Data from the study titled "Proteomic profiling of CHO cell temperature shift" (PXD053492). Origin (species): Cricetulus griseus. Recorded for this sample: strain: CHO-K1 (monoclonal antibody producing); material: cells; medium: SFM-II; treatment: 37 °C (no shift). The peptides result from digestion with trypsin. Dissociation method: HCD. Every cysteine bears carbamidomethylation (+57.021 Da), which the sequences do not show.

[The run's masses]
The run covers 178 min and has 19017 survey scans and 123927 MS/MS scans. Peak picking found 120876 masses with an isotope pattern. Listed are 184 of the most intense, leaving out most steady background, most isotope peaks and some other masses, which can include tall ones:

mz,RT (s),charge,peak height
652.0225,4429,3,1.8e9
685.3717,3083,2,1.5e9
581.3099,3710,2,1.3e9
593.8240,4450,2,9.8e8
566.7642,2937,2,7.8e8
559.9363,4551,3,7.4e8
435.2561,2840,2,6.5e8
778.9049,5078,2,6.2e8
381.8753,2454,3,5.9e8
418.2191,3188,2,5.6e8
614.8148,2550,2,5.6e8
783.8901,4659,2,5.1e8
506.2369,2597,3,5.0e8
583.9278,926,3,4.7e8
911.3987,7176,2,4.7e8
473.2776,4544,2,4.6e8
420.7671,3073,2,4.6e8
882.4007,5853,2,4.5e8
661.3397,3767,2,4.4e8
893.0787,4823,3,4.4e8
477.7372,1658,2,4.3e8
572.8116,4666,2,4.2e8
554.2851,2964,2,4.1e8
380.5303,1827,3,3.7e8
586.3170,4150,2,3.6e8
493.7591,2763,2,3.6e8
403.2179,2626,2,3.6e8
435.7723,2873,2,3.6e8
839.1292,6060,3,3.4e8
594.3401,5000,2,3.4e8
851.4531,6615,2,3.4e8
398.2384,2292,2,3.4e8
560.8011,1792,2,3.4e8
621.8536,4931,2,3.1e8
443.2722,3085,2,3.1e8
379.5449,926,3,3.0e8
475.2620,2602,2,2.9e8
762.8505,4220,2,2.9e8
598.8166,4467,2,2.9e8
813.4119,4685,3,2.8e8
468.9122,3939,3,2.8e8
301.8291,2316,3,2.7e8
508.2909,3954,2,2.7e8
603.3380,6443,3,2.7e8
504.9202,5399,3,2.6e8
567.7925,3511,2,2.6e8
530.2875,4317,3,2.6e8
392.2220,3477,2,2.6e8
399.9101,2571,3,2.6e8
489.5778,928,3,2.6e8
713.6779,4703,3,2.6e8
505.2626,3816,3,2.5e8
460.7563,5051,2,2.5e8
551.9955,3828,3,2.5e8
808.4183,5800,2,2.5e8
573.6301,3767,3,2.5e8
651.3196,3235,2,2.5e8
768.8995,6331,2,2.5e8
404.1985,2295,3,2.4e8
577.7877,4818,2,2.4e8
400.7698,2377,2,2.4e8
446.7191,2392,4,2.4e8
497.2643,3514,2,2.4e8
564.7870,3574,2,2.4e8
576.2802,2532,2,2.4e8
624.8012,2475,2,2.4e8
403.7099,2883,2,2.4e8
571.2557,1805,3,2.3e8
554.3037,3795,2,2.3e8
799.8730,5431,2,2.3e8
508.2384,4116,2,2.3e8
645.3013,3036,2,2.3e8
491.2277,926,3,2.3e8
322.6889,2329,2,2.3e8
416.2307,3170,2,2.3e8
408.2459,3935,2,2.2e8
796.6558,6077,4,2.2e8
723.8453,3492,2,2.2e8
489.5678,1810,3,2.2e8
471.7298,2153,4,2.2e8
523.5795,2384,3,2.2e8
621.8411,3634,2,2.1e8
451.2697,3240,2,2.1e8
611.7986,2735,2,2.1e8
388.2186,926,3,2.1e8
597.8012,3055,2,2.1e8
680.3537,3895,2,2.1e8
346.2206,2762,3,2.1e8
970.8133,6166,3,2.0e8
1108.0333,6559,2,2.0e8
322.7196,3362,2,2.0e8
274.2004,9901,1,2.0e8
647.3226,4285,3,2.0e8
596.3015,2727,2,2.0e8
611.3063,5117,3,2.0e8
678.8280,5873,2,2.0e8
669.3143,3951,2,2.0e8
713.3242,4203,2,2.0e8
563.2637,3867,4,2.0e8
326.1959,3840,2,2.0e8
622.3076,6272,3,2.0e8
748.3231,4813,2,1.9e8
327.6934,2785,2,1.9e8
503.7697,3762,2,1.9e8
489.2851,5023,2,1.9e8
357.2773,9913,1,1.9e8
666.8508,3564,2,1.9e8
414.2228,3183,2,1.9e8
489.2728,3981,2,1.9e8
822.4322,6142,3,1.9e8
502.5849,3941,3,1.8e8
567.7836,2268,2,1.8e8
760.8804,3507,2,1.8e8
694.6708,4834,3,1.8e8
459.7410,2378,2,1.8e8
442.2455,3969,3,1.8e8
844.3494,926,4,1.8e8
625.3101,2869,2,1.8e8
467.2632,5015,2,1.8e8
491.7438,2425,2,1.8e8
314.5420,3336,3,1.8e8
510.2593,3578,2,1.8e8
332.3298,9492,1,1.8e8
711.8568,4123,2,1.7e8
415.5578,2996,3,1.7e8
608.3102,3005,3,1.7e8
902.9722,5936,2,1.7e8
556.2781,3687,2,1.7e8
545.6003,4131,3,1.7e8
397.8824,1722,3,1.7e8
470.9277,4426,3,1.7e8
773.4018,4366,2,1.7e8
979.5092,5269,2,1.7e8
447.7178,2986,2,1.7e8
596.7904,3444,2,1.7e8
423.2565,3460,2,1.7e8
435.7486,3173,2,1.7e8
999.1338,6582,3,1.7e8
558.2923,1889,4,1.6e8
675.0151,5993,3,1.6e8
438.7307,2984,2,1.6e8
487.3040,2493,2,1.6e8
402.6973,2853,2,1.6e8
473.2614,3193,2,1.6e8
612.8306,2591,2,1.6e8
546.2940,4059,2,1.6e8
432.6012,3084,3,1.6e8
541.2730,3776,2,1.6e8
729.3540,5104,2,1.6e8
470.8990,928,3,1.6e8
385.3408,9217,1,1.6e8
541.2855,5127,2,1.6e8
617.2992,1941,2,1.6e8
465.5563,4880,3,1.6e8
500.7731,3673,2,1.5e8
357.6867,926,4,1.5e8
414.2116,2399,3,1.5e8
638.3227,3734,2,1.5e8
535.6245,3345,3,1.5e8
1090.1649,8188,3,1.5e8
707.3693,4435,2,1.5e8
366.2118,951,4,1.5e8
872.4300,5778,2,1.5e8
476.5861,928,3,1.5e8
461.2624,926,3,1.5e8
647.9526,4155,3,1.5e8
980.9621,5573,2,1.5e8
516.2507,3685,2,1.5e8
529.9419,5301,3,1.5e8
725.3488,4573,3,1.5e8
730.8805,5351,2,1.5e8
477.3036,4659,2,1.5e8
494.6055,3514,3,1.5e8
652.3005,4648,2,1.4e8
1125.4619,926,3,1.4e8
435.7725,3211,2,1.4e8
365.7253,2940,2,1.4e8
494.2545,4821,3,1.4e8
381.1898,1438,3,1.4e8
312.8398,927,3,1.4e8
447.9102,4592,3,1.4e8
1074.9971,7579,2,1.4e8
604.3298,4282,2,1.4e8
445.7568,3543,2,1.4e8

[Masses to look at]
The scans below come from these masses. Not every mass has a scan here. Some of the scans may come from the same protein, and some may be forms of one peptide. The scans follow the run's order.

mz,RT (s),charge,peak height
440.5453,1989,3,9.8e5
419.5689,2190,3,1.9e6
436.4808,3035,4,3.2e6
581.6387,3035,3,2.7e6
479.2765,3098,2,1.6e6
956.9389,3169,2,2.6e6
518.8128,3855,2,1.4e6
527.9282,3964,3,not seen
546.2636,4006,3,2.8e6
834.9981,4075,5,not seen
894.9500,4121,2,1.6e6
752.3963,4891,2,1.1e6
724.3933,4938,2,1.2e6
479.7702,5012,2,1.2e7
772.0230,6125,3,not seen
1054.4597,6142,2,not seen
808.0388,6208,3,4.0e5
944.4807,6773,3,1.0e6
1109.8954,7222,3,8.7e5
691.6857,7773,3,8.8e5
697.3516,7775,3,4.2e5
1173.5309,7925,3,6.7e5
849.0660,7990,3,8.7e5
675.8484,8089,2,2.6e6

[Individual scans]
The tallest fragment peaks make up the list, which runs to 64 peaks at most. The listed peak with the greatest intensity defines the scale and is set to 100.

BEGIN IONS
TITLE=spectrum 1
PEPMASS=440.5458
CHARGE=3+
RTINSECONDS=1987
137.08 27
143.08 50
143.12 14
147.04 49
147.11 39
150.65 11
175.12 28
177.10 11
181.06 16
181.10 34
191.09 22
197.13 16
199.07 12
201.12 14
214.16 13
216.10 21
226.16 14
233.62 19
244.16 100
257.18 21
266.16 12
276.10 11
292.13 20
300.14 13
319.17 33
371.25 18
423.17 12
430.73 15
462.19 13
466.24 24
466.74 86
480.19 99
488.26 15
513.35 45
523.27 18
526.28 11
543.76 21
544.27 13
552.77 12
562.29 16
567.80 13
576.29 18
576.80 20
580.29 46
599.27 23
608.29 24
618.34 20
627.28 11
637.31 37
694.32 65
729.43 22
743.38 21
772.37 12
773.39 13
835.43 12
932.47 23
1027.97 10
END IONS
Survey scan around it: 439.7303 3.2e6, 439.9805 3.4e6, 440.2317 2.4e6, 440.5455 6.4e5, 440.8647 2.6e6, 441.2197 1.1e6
Leading candidate: SQEDMSEPLKR 99%
From: CLIP-associating protein 2 isoform X12 (Clasp2, A0A9J7GUV6)
Marked peaks: y1+ (175.12); b2-NH3+ (199.07); b2+ (216.10); y4++ (257.18); y7++ (430.73); y8++ (488.26); y4+ (513.35); y9-H2O++ (543.76); y9++ (552.77); y10-NH3++ (608.29); y6+ (729.43)
Probable second peptide in the scan: HGGGGGGFGGGGFGSR (3+, m/z 440.86): y3+ (319.17); b6+ (423.17); y4+ (466.24); b7+ (480.19); y5+ (523.27); y7+ (637.31); y8+ (694.32)

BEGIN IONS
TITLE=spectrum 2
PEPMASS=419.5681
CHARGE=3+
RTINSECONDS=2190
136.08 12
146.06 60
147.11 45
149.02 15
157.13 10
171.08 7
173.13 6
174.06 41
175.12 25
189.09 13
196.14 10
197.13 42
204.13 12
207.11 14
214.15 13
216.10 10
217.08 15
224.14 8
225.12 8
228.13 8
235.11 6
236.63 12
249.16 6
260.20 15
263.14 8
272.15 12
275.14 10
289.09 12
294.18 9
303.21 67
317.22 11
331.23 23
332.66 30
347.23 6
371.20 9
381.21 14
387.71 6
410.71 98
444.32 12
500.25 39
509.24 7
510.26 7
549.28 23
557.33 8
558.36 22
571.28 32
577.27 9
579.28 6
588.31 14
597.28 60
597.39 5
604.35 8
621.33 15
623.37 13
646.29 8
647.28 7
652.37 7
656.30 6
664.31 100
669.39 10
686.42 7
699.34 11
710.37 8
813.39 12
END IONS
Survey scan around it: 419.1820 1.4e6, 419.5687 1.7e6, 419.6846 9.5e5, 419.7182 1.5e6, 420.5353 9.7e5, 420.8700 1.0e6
Leading candidate: VRDEAQNLALK 99%
From: CLIP-associating protein 2 isoform X12 (Clasp2, A0A9J7GUV6)
Marked peaks: y1+ (147.11); y2+ (260.20); y3+ (331.23); b3+ (371.20); y4+ (444.32); b4+ (500.25); y5+ (558.36); b5+ (571.28); y6-NH3+ (669.39); y6+ (686.42); b6+ (699.34); b7+ (813.39)

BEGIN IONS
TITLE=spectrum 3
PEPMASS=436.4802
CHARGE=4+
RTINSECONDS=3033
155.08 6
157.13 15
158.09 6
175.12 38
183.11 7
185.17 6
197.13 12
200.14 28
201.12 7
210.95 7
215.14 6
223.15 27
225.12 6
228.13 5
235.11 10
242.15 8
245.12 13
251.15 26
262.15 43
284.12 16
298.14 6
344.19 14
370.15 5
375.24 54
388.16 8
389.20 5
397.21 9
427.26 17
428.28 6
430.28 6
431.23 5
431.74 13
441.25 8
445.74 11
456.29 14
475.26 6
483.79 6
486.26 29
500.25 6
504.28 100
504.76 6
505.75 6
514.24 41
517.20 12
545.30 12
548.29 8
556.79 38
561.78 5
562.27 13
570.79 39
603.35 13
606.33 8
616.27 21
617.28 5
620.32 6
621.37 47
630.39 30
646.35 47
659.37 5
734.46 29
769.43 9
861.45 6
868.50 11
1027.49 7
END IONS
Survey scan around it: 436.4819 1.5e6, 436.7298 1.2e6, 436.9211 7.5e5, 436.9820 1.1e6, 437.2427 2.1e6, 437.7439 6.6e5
Leading candidate: YSHEVKPGEIVEISR 99%
From: Amidophosphoribosyltransferase (Ppat, A0A061IN58)
Marked peaks: internal PG (155.08); y1-NH3+ (158.09); y1+ (175.12); internal IS-H2O (183.11); internal IS (201.12); y2-NH3+ (245.12); y2+ (262.15); internal PGE (284.12); b3-H2O+ (370.15); y3+ (375.24); b3+ (388.16); y4-H2O+ (486.26); y4+ (504.28); b9++ (514.24); b4+ (517.20); b10-H2O++ (561.78); b10-NH3++ (562.27); b10++ (570.79); y5+ (603.35); b5+ (616.27); b11++ (620.32); b9+ (1027.49)

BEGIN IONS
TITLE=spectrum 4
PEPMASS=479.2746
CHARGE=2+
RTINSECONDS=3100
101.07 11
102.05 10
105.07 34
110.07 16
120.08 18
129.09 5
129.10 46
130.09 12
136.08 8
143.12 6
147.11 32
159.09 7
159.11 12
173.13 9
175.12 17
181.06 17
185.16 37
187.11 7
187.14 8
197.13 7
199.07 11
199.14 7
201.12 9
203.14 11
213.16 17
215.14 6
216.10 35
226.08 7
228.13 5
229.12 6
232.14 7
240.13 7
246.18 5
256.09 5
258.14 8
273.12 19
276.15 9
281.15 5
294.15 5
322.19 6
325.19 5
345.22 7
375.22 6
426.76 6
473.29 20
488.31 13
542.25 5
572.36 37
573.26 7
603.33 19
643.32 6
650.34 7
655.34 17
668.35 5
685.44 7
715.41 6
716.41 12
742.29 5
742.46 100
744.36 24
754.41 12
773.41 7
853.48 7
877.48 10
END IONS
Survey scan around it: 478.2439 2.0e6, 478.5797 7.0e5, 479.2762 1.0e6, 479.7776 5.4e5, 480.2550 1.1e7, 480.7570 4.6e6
Leading candidate: SQGLVQLGR 99%
From: G-patch domain and KOW motifs-containing protein (Gpkow, G3HNC0)
Marked peaks: immonium Q (101.07); y1+ (175.12); b2-NH3+ (199.07); b2+ (216.10); y2+ (232.14); b3-NH3+ (256.09); b3+ (273.12); y3+ (345.22); y4+ (473.29); y5+ (572.36); y6+ (685.44); y7+ (742.46); y8-NH3+ (853.48)

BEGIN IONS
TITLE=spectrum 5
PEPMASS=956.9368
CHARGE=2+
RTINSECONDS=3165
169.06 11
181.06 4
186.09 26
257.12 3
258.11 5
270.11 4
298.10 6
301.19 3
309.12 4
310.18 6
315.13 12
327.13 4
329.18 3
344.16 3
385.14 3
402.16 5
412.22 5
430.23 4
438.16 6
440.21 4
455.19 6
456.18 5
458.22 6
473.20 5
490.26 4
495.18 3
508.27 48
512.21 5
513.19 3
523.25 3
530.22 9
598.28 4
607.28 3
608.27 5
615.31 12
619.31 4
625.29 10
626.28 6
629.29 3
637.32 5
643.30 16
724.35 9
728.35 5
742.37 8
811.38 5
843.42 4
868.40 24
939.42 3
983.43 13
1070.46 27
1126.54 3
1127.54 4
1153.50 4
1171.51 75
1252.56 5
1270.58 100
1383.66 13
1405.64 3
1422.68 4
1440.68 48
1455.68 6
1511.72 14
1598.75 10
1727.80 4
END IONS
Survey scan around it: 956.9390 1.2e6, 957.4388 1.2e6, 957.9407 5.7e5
Leading candidate: GQESAGIVTSDGSSEPTYK 99%
From: Amidophosphoribosyltransferase (Ppat, A0A061IN58)
Marked peaks: b2-NH3+ (169.06); b2+ (186.09); internal QE (258.11); b3-NH3+ (298.10); y2+ (310.18); b3+ (315.13); internal SAGI (329.18); b4-NH3+ (385.14); b4+ (402.16); b5-H2O+ (455.19); b5-NH3+ (456.18); b5+ (473.20); y4-H2O+ (490.26); y4+ (508.27); b6-H2O+ (512.21); b6-NH3+ (513.19); b6+ (530.22); a7+ (615.31); y5-H2O+ (619.31); b7-H2O+ (625.29); b7-NH3+ (626.28); y5+ (637.32); b7+ (643.30); y6+ (724.35); b8+ (742.37); y7+ (811.38); b9+ (843.42); y8+ (868.40); y9+ (983.43); y10+ (1070.46); y11-H2O+ (1153.50); y11+ (1171.51); y12-H2O+ (1252.56); y12+ (1270.58); y13+ (1383.66); y14-H2O+ (1422.68); y14+ (1440.68); y15+ (1511.72); y16+ (1598.75); y17+ (1727.80)

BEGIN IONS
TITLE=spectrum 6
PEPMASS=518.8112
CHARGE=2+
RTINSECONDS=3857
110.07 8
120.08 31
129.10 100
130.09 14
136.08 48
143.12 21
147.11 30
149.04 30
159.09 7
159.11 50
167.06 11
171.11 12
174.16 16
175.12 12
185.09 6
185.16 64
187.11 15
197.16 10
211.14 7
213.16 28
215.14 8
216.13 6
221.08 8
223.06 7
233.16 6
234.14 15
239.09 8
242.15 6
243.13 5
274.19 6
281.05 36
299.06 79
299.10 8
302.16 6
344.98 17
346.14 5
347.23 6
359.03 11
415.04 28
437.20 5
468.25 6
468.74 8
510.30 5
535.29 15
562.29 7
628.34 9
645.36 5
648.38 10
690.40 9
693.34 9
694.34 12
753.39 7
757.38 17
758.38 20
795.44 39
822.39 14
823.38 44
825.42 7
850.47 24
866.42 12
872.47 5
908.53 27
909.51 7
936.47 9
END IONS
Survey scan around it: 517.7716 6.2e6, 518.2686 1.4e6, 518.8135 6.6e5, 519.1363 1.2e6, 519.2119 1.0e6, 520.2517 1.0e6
Leading candidate: KLFIGMISK 99%
From: CUGBP Elav-like family member 1 isoform X1 (Celf1, A0A9J7GB75)
Marked peaks: immonium F (120.08); y1-H2O+ (129.10); y1-NH3+ (130.09); y1+ (147.11); y2-H2O+ (216.13); y2+ (234.14); y3+ (347.23); p-NH3++ (510.30); y5+ (535.29); y6+ (648.38); b6+ (690.40); y7+ (795.44); y8+ (908.53)

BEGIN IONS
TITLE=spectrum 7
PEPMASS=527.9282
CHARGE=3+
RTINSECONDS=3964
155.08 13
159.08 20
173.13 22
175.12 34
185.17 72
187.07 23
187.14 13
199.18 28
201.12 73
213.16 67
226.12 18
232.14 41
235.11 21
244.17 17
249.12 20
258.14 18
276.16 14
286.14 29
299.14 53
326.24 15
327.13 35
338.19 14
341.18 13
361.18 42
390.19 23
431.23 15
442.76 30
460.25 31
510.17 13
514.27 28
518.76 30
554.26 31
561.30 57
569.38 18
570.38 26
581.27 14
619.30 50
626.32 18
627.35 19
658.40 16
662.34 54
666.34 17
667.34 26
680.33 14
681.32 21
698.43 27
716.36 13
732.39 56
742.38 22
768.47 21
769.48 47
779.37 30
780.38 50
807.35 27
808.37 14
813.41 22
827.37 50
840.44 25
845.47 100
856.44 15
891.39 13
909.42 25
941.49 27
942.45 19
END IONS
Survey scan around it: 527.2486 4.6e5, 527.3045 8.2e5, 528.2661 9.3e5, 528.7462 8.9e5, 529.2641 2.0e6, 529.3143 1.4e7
Leading candidate: ASEEKDFLTTVEGR 99%
From: G-patch domain and KOW motifs-containing protein (Gpkow, G3HNC0)
Marked peaks: b2+ (159.08); y1+ (175.12); y2+ (232.14); y3+ (361.18); y4+ (460.25); y5+ (561.30); y6+ (662.34); b7+ (807.35)

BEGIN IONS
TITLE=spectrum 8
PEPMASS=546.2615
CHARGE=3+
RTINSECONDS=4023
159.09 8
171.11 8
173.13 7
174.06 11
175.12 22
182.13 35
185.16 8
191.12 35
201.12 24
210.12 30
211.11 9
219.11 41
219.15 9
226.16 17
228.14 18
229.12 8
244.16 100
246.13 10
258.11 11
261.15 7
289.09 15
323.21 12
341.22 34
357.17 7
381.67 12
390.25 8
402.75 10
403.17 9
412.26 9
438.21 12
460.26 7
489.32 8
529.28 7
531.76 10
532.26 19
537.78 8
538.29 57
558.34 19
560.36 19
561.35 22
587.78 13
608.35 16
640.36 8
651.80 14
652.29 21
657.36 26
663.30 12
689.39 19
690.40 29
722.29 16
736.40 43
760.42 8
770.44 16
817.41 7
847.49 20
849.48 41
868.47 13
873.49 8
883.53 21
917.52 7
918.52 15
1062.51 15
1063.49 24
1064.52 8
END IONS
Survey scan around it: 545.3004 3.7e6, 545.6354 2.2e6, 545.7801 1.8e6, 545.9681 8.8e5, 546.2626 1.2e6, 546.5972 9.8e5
Leading candidate: FAVQEPDWDHAPPK 90%
From: 18S rRNA (pseudouridine(1248)-N1)-methyltransferase (Emg1, G3GUQ7)
Marked peaks: immonium W (159.09); y3++ (171.11); a2+ (191.12); b2+ (219.11); y2-H2O+ (226.16); y2+ (244.16); y3-H2O+ (323.21); y3+ (341.22); internal VQE (357.17); y4+ (412.26); y9++ (531.76); y11-NH3++ (651.80); internal PDWDHA (722.29); y9+ (1062.51)

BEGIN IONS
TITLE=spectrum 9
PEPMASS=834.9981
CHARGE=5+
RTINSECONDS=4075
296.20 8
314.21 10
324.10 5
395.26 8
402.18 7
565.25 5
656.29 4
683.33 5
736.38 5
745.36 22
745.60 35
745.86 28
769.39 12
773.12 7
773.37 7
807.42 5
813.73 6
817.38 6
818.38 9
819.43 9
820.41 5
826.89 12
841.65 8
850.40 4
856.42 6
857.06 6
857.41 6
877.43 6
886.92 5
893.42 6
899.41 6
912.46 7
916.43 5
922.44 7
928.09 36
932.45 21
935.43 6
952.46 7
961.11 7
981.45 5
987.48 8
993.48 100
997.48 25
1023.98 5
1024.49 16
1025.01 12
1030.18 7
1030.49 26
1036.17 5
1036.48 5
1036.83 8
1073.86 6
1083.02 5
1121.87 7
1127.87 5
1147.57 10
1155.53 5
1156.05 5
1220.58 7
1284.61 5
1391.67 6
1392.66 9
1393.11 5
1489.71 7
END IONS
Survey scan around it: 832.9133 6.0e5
Leading candidate: IVTVSEYCLQPVSQQEFDSHASQPGHVSKPSTEQQSR 90%
From: G-patch domain and KOW motifs-containing protein (Gpkow, G3HNC0)
Marked peaks: b3-H2O+ (296.20); b3+ (314.21); internal YC (324.10); b4-H2O+ (395.26); internal CLQ (402.18); internal YCLQ (565.25); y19+++ (683.33); y14++ (769.39); y22+++ (813.73); y7-H2O+ (817.38); y7-NH3+ (818.38); y17++ (912.46); y25+++ (928.09); y8+ (932.45); b8+ (952.46); y26+++ (961.11); y27+++ (993.48); y19++ (1024.49); y28+++ (1036.17); y29+++ (1073.86); y10+ (1147.57); y21++ (1155.53); y27++ (1489.71)

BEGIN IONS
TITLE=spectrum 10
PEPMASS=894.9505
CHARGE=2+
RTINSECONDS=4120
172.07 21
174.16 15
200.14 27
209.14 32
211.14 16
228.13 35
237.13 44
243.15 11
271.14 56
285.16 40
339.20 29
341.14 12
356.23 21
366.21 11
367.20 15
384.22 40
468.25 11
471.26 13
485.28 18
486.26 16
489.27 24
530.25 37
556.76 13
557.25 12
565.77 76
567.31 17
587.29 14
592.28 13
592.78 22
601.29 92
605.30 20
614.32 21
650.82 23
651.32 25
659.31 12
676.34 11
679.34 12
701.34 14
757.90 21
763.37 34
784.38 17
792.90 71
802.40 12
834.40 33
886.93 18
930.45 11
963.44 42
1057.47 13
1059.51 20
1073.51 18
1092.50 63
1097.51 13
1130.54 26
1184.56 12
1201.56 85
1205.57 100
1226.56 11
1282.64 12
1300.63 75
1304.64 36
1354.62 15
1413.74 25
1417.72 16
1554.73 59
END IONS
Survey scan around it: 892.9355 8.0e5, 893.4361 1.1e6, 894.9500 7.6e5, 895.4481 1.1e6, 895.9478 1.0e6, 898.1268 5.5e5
Leading candidate: NLKEESTQEAAVLNGVS 99%
From: RNA-binding protein FXR1 (FXR1, O70523)
Marked peaks: internal NG (172.07); a2+ (200.14); b2+ (228.13); internal NGV (271.14); internal LNG (285.16); b3-NH3+ (339.20); b3+ (356.23); internal VLNG (384.22); b4-NH3+ (468.25); y5-H2O+ (471.26); b4+ (485.28); y5+ (489.27); b9++ (530.25); b10-H2O++ (556.76); b10-NH3++ (557.25); b10++ (565.77); b11-H2O++ (592.28); b11-NH3++ (592.78); b11++ (601.29); b5+ (614.32); b12++ (650.82); b12++ isotope (651.32); b6+ (701.34); b7-H2O+ (784.38); b15++ (792.90); b7+ (802.40); b8+ (930.45); b9+ (1059.51); b10+ (1130.54); b11-NH3+ (1184.56); b11+ (1201.56); b12-H2O+ (1282.64); b12+ (1300.63); y13+ (1304.64); b13+ (1413.74)

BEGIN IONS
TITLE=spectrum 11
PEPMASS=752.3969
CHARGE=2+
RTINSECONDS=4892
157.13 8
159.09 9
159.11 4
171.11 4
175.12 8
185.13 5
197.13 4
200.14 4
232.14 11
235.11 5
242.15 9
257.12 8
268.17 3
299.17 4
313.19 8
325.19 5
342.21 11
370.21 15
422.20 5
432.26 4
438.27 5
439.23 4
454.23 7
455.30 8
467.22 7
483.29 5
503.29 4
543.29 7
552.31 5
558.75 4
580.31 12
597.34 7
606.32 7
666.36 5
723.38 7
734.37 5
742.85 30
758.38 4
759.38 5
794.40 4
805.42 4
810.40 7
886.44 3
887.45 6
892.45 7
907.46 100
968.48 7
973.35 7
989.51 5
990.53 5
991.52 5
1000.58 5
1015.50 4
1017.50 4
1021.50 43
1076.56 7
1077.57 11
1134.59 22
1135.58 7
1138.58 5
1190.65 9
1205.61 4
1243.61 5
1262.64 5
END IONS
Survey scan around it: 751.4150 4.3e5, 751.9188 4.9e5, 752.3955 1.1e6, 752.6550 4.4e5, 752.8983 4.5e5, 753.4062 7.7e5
Leading candidate: LGAGALNPGSYASLGR 99%
From: CLIP-associating protein 2 isoform X12 (Clasp2, A0A9J7GUV6)
Marked peaks: internal AL-CO (157.13); b2+ (171.11); y1+ (175.12); internal AL (185.13); y2+ (232.14); internal YA (235.11); b3+ (242.15); internal GAGA (257.12); b4+ (299.17); internal AGAL (313.19); internal LNP (325.19); a5+ (342.21); b5+ (370.21); y4+ (432.26); y9++ (454.23); a6+ (455.30); b6+ (483.29); y5+ (503.29); b7-NH3+ (580.31); b7+ (597.34); y6+ (666.36); y8+ (810.40); y9+ (907.46); y10+ (1021.50); y11+ (1134.59); y12+ (1205.61); y13+ (1262.64)

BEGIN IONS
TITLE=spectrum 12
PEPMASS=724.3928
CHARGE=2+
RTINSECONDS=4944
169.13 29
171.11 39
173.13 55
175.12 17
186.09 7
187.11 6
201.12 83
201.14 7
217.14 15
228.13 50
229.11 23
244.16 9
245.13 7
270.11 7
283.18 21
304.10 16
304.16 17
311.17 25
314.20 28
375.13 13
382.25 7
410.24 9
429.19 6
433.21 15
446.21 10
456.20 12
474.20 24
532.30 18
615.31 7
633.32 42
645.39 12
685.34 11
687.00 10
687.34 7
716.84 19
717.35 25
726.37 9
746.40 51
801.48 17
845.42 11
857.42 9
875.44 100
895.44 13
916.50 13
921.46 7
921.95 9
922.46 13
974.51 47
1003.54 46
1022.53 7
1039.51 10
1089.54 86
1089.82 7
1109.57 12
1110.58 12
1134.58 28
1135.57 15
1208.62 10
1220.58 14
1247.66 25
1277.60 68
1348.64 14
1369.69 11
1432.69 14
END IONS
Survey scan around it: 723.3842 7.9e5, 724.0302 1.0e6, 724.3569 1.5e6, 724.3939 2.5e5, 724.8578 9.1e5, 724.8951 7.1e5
Leading candidate: TVLMSDGVLSQAVK 99%
From: G-patch domain and KOW motifs-containing protein (Gpkow, G3HNC0)
Marked peaks: a2+ (173.13); b2+ (201.12); b3+ (314.20); y5+ (532.30); y6+ (645.39); y8+ (801.48); y9+ (916.50); y10+ (1003.54); y11+ (1134.58); y12+ (1247.66)
Probable second peptide in the scan: VAGMDVELTVEER (2+, m/z 724.35): b2+ (171.11); y1+ (175.12); b3+ (228.13); y2+ (304.16); y3+ (433.21); b5+ (474.20); y5+ (633.32); y6+ (746.40); y7+ (875.44); y8+ (974.51); y9+ (1089.54); y10+ (1220.58); y11+ (1277.60); y12+ (1348.64)

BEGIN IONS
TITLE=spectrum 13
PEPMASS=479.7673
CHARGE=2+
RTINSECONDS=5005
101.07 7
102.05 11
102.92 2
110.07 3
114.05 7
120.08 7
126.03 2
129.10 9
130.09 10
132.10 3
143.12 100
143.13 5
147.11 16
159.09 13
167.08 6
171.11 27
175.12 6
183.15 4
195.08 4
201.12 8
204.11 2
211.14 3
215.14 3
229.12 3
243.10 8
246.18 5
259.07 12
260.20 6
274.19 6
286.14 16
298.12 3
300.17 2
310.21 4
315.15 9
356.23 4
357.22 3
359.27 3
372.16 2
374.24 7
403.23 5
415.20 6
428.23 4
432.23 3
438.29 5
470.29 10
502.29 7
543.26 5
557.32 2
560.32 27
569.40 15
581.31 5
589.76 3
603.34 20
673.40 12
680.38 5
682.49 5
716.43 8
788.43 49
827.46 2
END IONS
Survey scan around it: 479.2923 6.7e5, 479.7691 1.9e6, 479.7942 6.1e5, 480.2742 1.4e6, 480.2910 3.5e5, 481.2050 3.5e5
Leading candidate: [+42.0106]-AELTVEVR 90%
From: a variant or close relative of RNA-binding protein FXR1 (FXR1, O70523)
Marked peaks: immonium E (102.05); b1+ (114.05); y1+ (175.12); b2+ (243.10); y2+ (274.19); y3+ (403.23); y4+ (502.29); y5+ (603.34); y6+ (716.43); y7-H2O+ (827.46)

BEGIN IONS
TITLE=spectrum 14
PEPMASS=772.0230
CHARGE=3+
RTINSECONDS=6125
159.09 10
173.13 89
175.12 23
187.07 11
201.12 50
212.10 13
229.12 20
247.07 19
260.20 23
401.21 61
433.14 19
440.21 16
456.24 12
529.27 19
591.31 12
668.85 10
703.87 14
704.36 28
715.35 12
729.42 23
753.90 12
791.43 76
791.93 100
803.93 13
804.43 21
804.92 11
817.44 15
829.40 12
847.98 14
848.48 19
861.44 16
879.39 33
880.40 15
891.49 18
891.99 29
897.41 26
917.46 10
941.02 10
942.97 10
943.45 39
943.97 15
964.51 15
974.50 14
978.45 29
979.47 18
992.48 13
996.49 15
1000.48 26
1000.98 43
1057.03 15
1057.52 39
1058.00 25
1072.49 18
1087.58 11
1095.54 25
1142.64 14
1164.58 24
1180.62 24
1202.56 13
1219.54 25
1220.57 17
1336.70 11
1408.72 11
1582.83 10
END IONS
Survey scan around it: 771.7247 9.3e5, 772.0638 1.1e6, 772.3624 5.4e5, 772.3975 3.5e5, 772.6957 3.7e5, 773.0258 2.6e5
Leading candidate: DVHEDSLTVVFENNWQPER 99%
From: RNA-binding protein FXR1 (FXR1, O70523)
Marked peaks: immonium W (159.09); y1+ (175.12); y3+ (401.21); y4+ (529.27); y5+ (715.35); y6+ (829.40); b8-H2O+ (879.39); b8+ (897.41); y15++ (917.46); y7+ (943.45); b9-H2O+ (978.45); b9+ (996.49); y8+ (1072.49); b10+ (1095.54); y9+ (1219.54)

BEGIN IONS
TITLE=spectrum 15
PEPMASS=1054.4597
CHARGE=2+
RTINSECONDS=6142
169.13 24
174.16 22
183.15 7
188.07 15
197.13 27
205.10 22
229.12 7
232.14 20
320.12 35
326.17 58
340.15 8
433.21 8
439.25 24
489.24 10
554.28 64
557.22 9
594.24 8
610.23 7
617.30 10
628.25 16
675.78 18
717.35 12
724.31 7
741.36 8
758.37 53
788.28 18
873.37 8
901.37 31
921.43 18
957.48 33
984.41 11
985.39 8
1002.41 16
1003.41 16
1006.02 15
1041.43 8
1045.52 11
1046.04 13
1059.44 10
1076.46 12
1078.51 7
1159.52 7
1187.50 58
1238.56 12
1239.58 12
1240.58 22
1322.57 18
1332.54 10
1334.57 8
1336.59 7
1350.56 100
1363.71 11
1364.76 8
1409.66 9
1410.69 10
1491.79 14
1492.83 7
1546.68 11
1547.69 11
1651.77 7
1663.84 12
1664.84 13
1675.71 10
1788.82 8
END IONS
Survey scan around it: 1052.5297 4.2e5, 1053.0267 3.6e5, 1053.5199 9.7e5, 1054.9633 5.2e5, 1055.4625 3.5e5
Leading candidate: TGHCTACLTGQYPVELDW 99%
From: Amidophosphoribosyltransferase (Ppat, A0A061IN58)
Marked peaks: internal PV-CO (169.13); internal PV (197.13); y1+ (205.10); internal VE (229.12); y2+ (320.12); internal PVE (326.17); y3+ (433.21); internal PVEL (439.25); internal YPVE (489.24); internal PVELD (554.28); b5+ (557.22); b11++ (594.24); b6-H2O+ (610.23); b6+ (628.25); b12++ (675.78); b13++ (724.31); y6+ (758.37); b7+ (788.28); a8+ (873.37); b8+ (901.37); y7+ (921.43); b9-H2O+ (984.41); b9+ (1002.41); b9+ isotope (1003.41); b10-H2O+ (1041.43); b10+ (1059.44); b11+ (1187.50); a12+ (1322.57); b12-H2O+ (1332.54); b12+ (1350.56); b14+ (1546.68); b14+ isotope (1547.69); b15+ (1675.71); b16+ (1788.82)

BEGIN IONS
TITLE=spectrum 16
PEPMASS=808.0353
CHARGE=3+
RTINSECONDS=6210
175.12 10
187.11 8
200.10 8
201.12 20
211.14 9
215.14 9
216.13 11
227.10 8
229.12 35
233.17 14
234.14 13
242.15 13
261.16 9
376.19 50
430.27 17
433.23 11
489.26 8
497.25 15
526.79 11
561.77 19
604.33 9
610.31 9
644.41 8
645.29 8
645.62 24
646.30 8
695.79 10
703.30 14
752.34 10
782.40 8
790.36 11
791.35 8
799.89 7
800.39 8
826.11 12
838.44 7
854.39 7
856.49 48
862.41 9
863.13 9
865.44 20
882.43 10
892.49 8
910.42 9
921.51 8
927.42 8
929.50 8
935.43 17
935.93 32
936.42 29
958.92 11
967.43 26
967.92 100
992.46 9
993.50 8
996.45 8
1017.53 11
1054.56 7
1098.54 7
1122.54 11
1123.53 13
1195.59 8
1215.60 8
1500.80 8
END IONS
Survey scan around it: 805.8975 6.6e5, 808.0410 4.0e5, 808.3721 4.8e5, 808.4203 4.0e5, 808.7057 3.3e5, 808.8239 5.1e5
Leading candidate: LDFLPEM[+15.9949]MVDHCSLNSSPVSK 60% or LDFLPEMM[+15.9949]VDHCSLNSSPVSK 25%
Too few site-determining ions to place the modification firmly.
From: CUGBP Elav-like family member 1 isoform X1 (Celf1, A0A9J7GB75)
Marked peaks for the leading candidate: a2+ (201.12); y2-H2O+ (216.13); b2+ (229.12); y2+ (234.14); b3+ (376.19); y4+ (430.27); b4+ (489.26); y6+ (604.33); y15++ (854.39); b7+ (862.41); y17-CH4SO++ (935.43); y17-CH4SO++ isotope (935.93); y17-NH3++ (958.92); y17++ (967.43); y11+ (1215.60)

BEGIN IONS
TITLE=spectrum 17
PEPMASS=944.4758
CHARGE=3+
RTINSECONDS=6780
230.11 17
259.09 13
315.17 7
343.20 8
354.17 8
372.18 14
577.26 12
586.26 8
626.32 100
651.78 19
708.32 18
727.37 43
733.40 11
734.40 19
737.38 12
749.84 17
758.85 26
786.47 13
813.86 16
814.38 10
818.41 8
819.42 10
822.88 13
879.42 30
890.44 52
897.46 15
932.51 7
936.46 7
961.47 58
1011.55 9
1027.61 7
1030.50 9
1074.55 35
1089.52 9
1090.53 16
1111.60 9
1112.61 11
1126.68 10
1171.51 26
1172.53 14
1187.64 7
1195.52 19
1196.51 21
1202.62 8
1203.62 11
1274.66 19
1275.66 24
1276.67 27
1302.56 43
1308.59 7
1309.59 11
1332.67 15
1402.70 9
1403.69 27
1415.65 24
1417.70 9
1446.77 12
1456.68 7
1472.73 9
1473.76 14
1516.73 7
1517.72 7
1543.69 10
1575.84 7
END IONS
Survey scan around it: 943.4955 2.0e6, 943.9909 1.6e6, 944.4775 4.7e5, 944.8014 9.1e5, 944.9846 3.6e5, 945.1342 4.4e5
Leading candidate: HGIGLSTSSDSEMITQLLAYTPPQER 90%
From: Amidophosphoribosyltransferase (Ppat, A0A061IN58)
Marked peaks: internal TQ (230.11); internal ITQ (343.20); b12-H2O++ (577.26); b12++ (586.26); y5+ (626.32); b13++ (651.78); b14++ (708.32); y6+ (727.37); b15-H2O++ (749.84); b15++ (758.85); b16++ (822.88); b17++ (879.42); y7+ (890.44); y8+ (961.47); y9+ (1074.55); y10+ (1187.64); b13+ (1302.56); b14+ (1415.65)

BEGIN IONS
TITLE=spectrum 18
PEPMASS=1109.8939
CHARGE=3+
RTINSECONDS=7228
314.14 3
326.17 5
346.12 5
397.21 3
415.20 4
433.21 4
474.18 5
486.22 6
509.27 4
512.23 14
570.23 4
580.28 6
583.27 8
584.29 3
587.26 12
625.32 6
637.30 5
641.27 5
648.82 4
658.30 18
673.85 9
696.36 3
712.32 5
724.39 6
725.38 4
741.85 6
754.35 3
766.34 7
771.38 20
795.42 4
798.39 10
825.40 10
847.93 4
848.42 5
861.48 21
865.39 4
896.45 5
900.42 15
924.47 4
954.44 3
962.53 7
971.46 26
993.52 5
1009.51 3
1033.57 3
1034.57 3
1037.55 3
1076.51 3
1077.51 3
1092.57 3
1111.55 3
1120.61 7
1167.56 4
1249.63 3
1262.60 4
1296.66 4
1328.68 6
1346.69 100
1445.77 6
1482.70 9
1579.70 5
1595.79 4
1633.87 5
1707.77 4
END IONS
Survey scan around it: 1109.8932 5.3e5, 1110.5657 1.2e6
Leading candidate: CGQQLAIEAPVEADLVSTVPESATPAALGYAAK 99%
From: Amidophosphoribosyltransferase (Ppat, A0A061IN58)
Marked peaks: internal PES (314.14); internal PVE (326.17); b3+ (346.12); internal EAPV (397.21); b4+ (474.18); y5+ (509.27); b5-NH3+ (570.23); internal PESATP (583.27); b5+ (587.26); y13++ (625.32); b6-NH3+ (641.27); b6+ (658.30); y14++ (673.85); b7-NH3+ (754.35); b7+ (771.38); y9+ (861.48); b8+ (900.42); b9-NH3+ (954.44); y10+ (962.53); b9+ (971.46); y11+ (1033.57); y11+ isotope (1034.57); y31+++ (1037.55); y12+ (1120.61); b11+ (1167.56); y13+ (1249.63); y14-H2O+ (1328.68); y14+ (1346.69); y15+ (1445.77); b14+ (1482.70); b15+ (1595.79); y17+ (1633.87)

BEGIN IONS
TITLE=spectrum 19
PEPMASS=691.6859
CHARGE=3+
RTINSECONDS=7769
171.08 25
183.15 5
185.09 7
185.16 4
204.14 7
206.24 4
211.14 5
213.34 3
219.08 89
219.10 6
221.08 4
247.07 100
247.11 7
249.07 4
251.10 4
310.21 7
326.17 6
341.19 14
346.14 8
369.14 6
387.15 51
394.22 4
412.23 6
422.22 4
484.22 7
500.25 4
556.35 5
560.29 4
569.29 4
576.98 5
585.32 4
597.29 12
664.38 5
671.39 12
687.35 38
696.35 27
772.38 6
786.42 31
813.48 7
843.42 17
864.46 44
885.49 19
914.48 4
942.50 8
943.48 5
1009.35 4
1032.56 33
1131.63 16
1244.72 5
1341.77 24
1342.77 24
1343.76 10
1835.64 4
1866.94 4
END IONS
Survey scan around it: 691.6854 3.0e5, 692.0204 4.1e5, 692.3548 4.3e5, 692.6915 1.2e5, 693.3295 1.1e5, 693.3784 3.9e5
Leading candidate: DMVPSSDPIVFVVGAFAHGK 99%
From: 18S rRNA (pseudouridine(1248)-N1)-methyltransferase (Emg1, G3GUQ7)
Marked peaks: internal PI-CO (183.15); internal PS (185.09); y2+ (204.14); internal PI (211.14); a2+ (219.08); b2+ (247.07); internal PIV (310.21); internal DPI (326.17); y3+ (341.19); b3+ (346.14); internal PSSD (387.15); y4-H2O+ (394.22); y4+ (412.23); internal PIVFV (556.35); internal PSSDPI (597.29); y13++ (671.39); y7+ (687.35); y8+ (786.42); y17++ (864.46); y9+ (885.49); y10+ (1032.56); y11+ (1131.63); y12+ (1244.72); y13+ (1341.77); y13+ isotope (1342.77)

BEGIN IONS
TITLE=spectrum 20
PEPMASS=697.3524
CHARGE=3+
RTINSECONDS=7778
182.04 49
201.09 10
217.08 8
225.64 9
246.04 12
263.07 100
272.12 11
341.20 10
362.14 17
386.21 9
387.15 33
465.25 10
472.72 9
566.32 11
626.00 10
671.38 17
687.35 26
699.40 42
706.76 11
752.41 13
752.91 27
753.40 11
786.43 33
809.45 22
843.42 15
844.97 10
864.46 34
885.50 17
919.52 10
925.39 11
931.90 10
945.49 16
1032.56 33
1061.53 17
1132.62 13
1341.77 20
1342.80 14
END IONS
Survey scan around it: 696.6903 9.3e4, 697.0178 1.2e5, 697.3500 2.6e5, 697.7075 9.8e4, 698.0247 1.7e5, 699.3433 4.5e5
Leading candidate: DM[+15.9949]VPSSDPIVFVVGAFAHGK at M+1 90%
From: 18S rRNA (pseudouridine(1248)-N1)-methyltransferase (Emg1, G3GUQ7)
Marked peaks: b2+ (263.07); internal PSS (272.12); y3+ (341.20); b3+ (362.14); internal PSSD (387.15); y11++ (566.32); y13++ (671.38); y7+ (687.35); y8+ (786.43); y17++ (864.46); y9+ (885.50); y10+ (1032.56); y13+ (1341.77)

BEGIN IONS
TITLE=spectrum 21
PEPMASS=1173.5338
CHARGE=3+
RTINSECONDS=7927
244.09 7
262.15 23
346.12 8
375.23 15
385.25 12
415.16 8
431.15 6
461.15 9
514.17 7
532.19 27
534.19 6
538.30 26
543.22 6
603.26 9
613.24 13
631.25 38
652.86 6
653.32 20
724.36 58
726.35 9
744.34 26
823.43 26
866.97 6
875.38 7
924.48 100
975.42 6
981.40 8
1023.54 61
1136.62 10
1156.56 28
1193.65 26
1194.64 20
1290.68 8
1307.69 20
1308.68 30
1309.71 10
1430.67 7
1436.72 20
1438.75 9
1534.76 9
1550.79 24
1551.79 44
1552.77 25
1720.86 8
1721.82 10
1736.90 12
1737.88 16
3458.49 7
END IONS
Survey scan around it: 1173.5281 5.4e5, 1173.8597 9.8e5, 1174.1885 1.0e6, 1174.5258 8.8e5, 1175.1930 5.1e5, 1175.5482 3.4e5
Leading candidate: TDEDAVLMDGMTESDTASVNENGLVTVADYISR 99%
From: RNA-binding protein FXR1 (FXR1, O70523)
Marked peaks: internal NE (244.09); y2+ (262.15); b3+ (346.12); y3+ (375.23); b4+ (461.15); b5-H2O+ (514.17); b5+ (532.19); y4+ (538.30); a6+ (603.26); b6-H2O+ (613.24); b6+ (631.25); y5+ (653.32); y6+ (724.36); b7+ (744.34); y7+ (823.43); b8+ (875.38); y8+ (924.48); y9+ (1023.54); y10+ (1136.62); y11+ (1193.65); y12-NH3+ (1290.68); y12+ (1307.69); y12+ isotope (1308.68); y13+ (1436.72); y14+ (1550.79); y14+ isotope (1551.79); y16+ (1736.90)

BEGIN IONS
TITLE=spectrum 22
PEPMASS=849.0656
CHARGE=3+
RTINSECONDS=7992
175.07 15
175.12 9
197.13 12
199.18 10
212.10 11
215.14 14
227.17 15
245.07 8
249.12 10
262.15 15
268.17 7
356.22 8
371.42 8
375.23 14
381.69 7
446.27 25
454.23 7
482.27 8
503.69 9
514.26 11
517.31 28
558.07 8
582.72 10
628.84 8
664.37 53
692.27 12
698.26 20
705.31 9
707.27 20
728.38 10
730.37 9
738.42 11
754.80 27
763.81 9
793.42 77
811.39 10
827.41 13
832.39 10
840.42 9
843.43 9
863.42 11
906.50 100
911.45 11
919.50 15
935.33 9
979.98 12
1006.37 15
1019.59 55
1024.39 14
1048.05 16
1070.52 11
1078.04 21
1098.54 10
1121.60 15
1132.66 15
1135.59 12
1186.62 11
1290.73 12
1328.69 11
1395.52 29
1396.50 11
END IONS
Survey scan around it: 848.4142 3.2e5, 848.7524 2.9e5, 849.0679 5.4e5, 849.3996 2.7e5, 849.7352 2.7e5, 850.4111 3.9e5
Leading candidate: TGSETDTCTACAGTLILEFAALSR 99%
From: alpha-1,2-Mannosidase (Edem3, A0A8C2LLA7)
Marked peaks: y1+ (175.12); internal TL-H2O (197.13); internal LI-CO (199.18); internal TL (215.14); internal LI (227.17); y2+ (262.15); internal ILE (356.22); y3+ (375.23); y4+ (446.27); y5+ (517.31); y6+ (664.37); b7+ (692.27); y7+ (793.42); y8+ (906.50); b9-H2O+ (935.33); b10-H2O+ (1006.37); y9+ (1019.59); b10+ (1024.39); y10+ (1132.66); y12+ (1290.73); b14-H2O+ (1395.52)

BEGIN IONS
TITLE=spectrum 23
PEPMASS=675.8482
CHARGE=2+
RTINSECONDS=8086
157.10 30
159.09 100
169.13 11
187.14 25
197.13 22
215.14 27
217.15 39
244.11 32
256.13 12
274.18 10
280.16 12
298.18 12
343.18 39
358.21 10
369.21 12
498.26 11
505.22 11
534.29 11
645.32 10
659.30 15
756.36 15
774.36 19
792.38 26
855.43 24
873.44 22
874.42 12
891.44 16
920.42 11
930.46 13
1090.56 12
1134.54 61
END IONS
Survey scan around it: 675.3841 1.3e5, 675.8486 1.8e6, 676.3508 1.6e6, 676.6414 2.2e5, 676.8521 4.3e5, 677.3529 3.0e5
Leading candidate: LTTAFEEVWGVV 99%
From: 18S rRNA (pseudouridine(1248)-N1)-methyltransferase (Emg1, G3GUQ7)
Marked peaks: internal GV (157.10); immonium W (159.09); a2+ (187.14); b2-H2O+ (197.13); b2+ (215.14); y2+ (217.15); internal WG (244.11); y3+ (274.18); b3-H2O+ (298.18); internal VWG (343.18); b4-H2O+ (369.21); b5+ (534.29); b6-H2O+ (645.32); b7-H2O+ (774.36); b7+ (792.38); b8-H2O+ (873.44); b8+ (891.44); b10+ (1134.54)

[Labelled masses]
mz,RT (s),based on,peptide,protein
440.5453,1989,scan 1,SQEDMSEPLKR,Clasp2
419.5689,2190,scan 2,VRDEAQNLALK,Clasp2
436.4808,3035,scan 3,YSHEVKPGEIVEISR,Ppat
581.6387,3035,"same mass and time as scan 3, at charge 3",YSHEVKPGEIVEISR,Ppat
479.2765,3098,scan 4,SQGLVQLGR,Gpkow
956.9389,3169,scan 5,GQESAGIVTSDGSSEPTYK,Ppat
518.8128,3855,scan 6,KLFIGMISK,Celf1
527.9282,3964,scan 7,ASEEKDFLTTVEGR,Gpkow
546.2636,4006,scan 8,FAVQEPDWDHAPPK,Emg1
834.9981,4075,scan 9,IVTVSEYCLQPVSQQEFDSHASQPGHVSKPSTEQQSR,Gpkow
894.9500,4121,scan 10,NLKEESTQEAAVLNGVS,FXR1
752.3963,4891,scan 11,LGAGALNPGSYASLGR,Clasp2
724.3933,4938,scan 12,TVLMSDGVLSQAVK,Gpkow
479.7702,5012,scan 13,[+42.0106]-AELTVEVR,a variant or close relative of FXR1
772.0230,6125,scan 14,DVHEDSLTVVFENNWQPER,FXR1
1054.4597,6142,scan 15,TGHCTACLTGQYPVELDW,Ppat
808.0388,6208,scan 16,LDFLPEM[+15.9949]MVDHCSLNSSPVSK (site uncertain),Celf1
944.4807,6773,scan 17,HGIGLSTSSDSEMITQLLAYTPPQER,Ppat
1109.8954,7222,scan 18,CGQQLAIEAPVEADLVSTVPESATPAALGYAAK,Ppat
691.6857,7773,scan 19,DMVPSSDPIVFVVGAFAHGK,Emg1
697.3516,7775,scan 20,DM[+15.9949]VPSSDPIVFVVGAFAHGK at M+1,Emg1
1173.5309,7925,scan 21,TDEDAVLMDGMTESDTASVNENGLVTVADYISR,FXR1
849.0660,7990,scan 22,TGSETDTCTACAGTLILEFAALSR,Edem3
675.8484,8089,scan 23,LTTAFEEVWGVV,Emg1

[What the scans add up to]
- Scans 1, 2 and 11: 3 peptides of CLIP-associating protein 2 isoform X12 (Clasp2, A0A9J7GUV6). These scans cover residues 107-117, 648-663 and 1190-1200 of its 1528 residues.
- Scans 3, 5, 15, 17 and 18: 5 peptides of Amidophosphoribosyltransferase (Ppat, A0A061IN58). These scans cover residues 44-62, 138-163, 246-260, 306-338 and 500-517 of its 517 residues.
- Scans 4, 7, 9 and 12: 4 peptides of G-patch domain and KOW motifs-containing protein (Gpkow, G3HNC0). These scans cover residues 40-53, 93-106, 277-313 and 452-460 of its 484 residues.
- Scans 6 and 16: 2 peptides of CUGBP Elav-like family member 1 isoform X1 (Celf1, A0A9J7GB75). These scans cover residues 6-26 and 182-190 of its 560 residues.
- Scans 8, 19, 20 and 23: 3 peptides of 18S rRNA (pseudouridine(1248)-N1)-methyltransferase (Emg1, G3GUQ7). These scans cover residues 15-28, 188-207 and 233-244 of its 244 residues.
- Scans 10, 13, 14 and 21: 4 peptides of RNA-binding protein FXR1 (FXR1, O70523) or of its close relatives.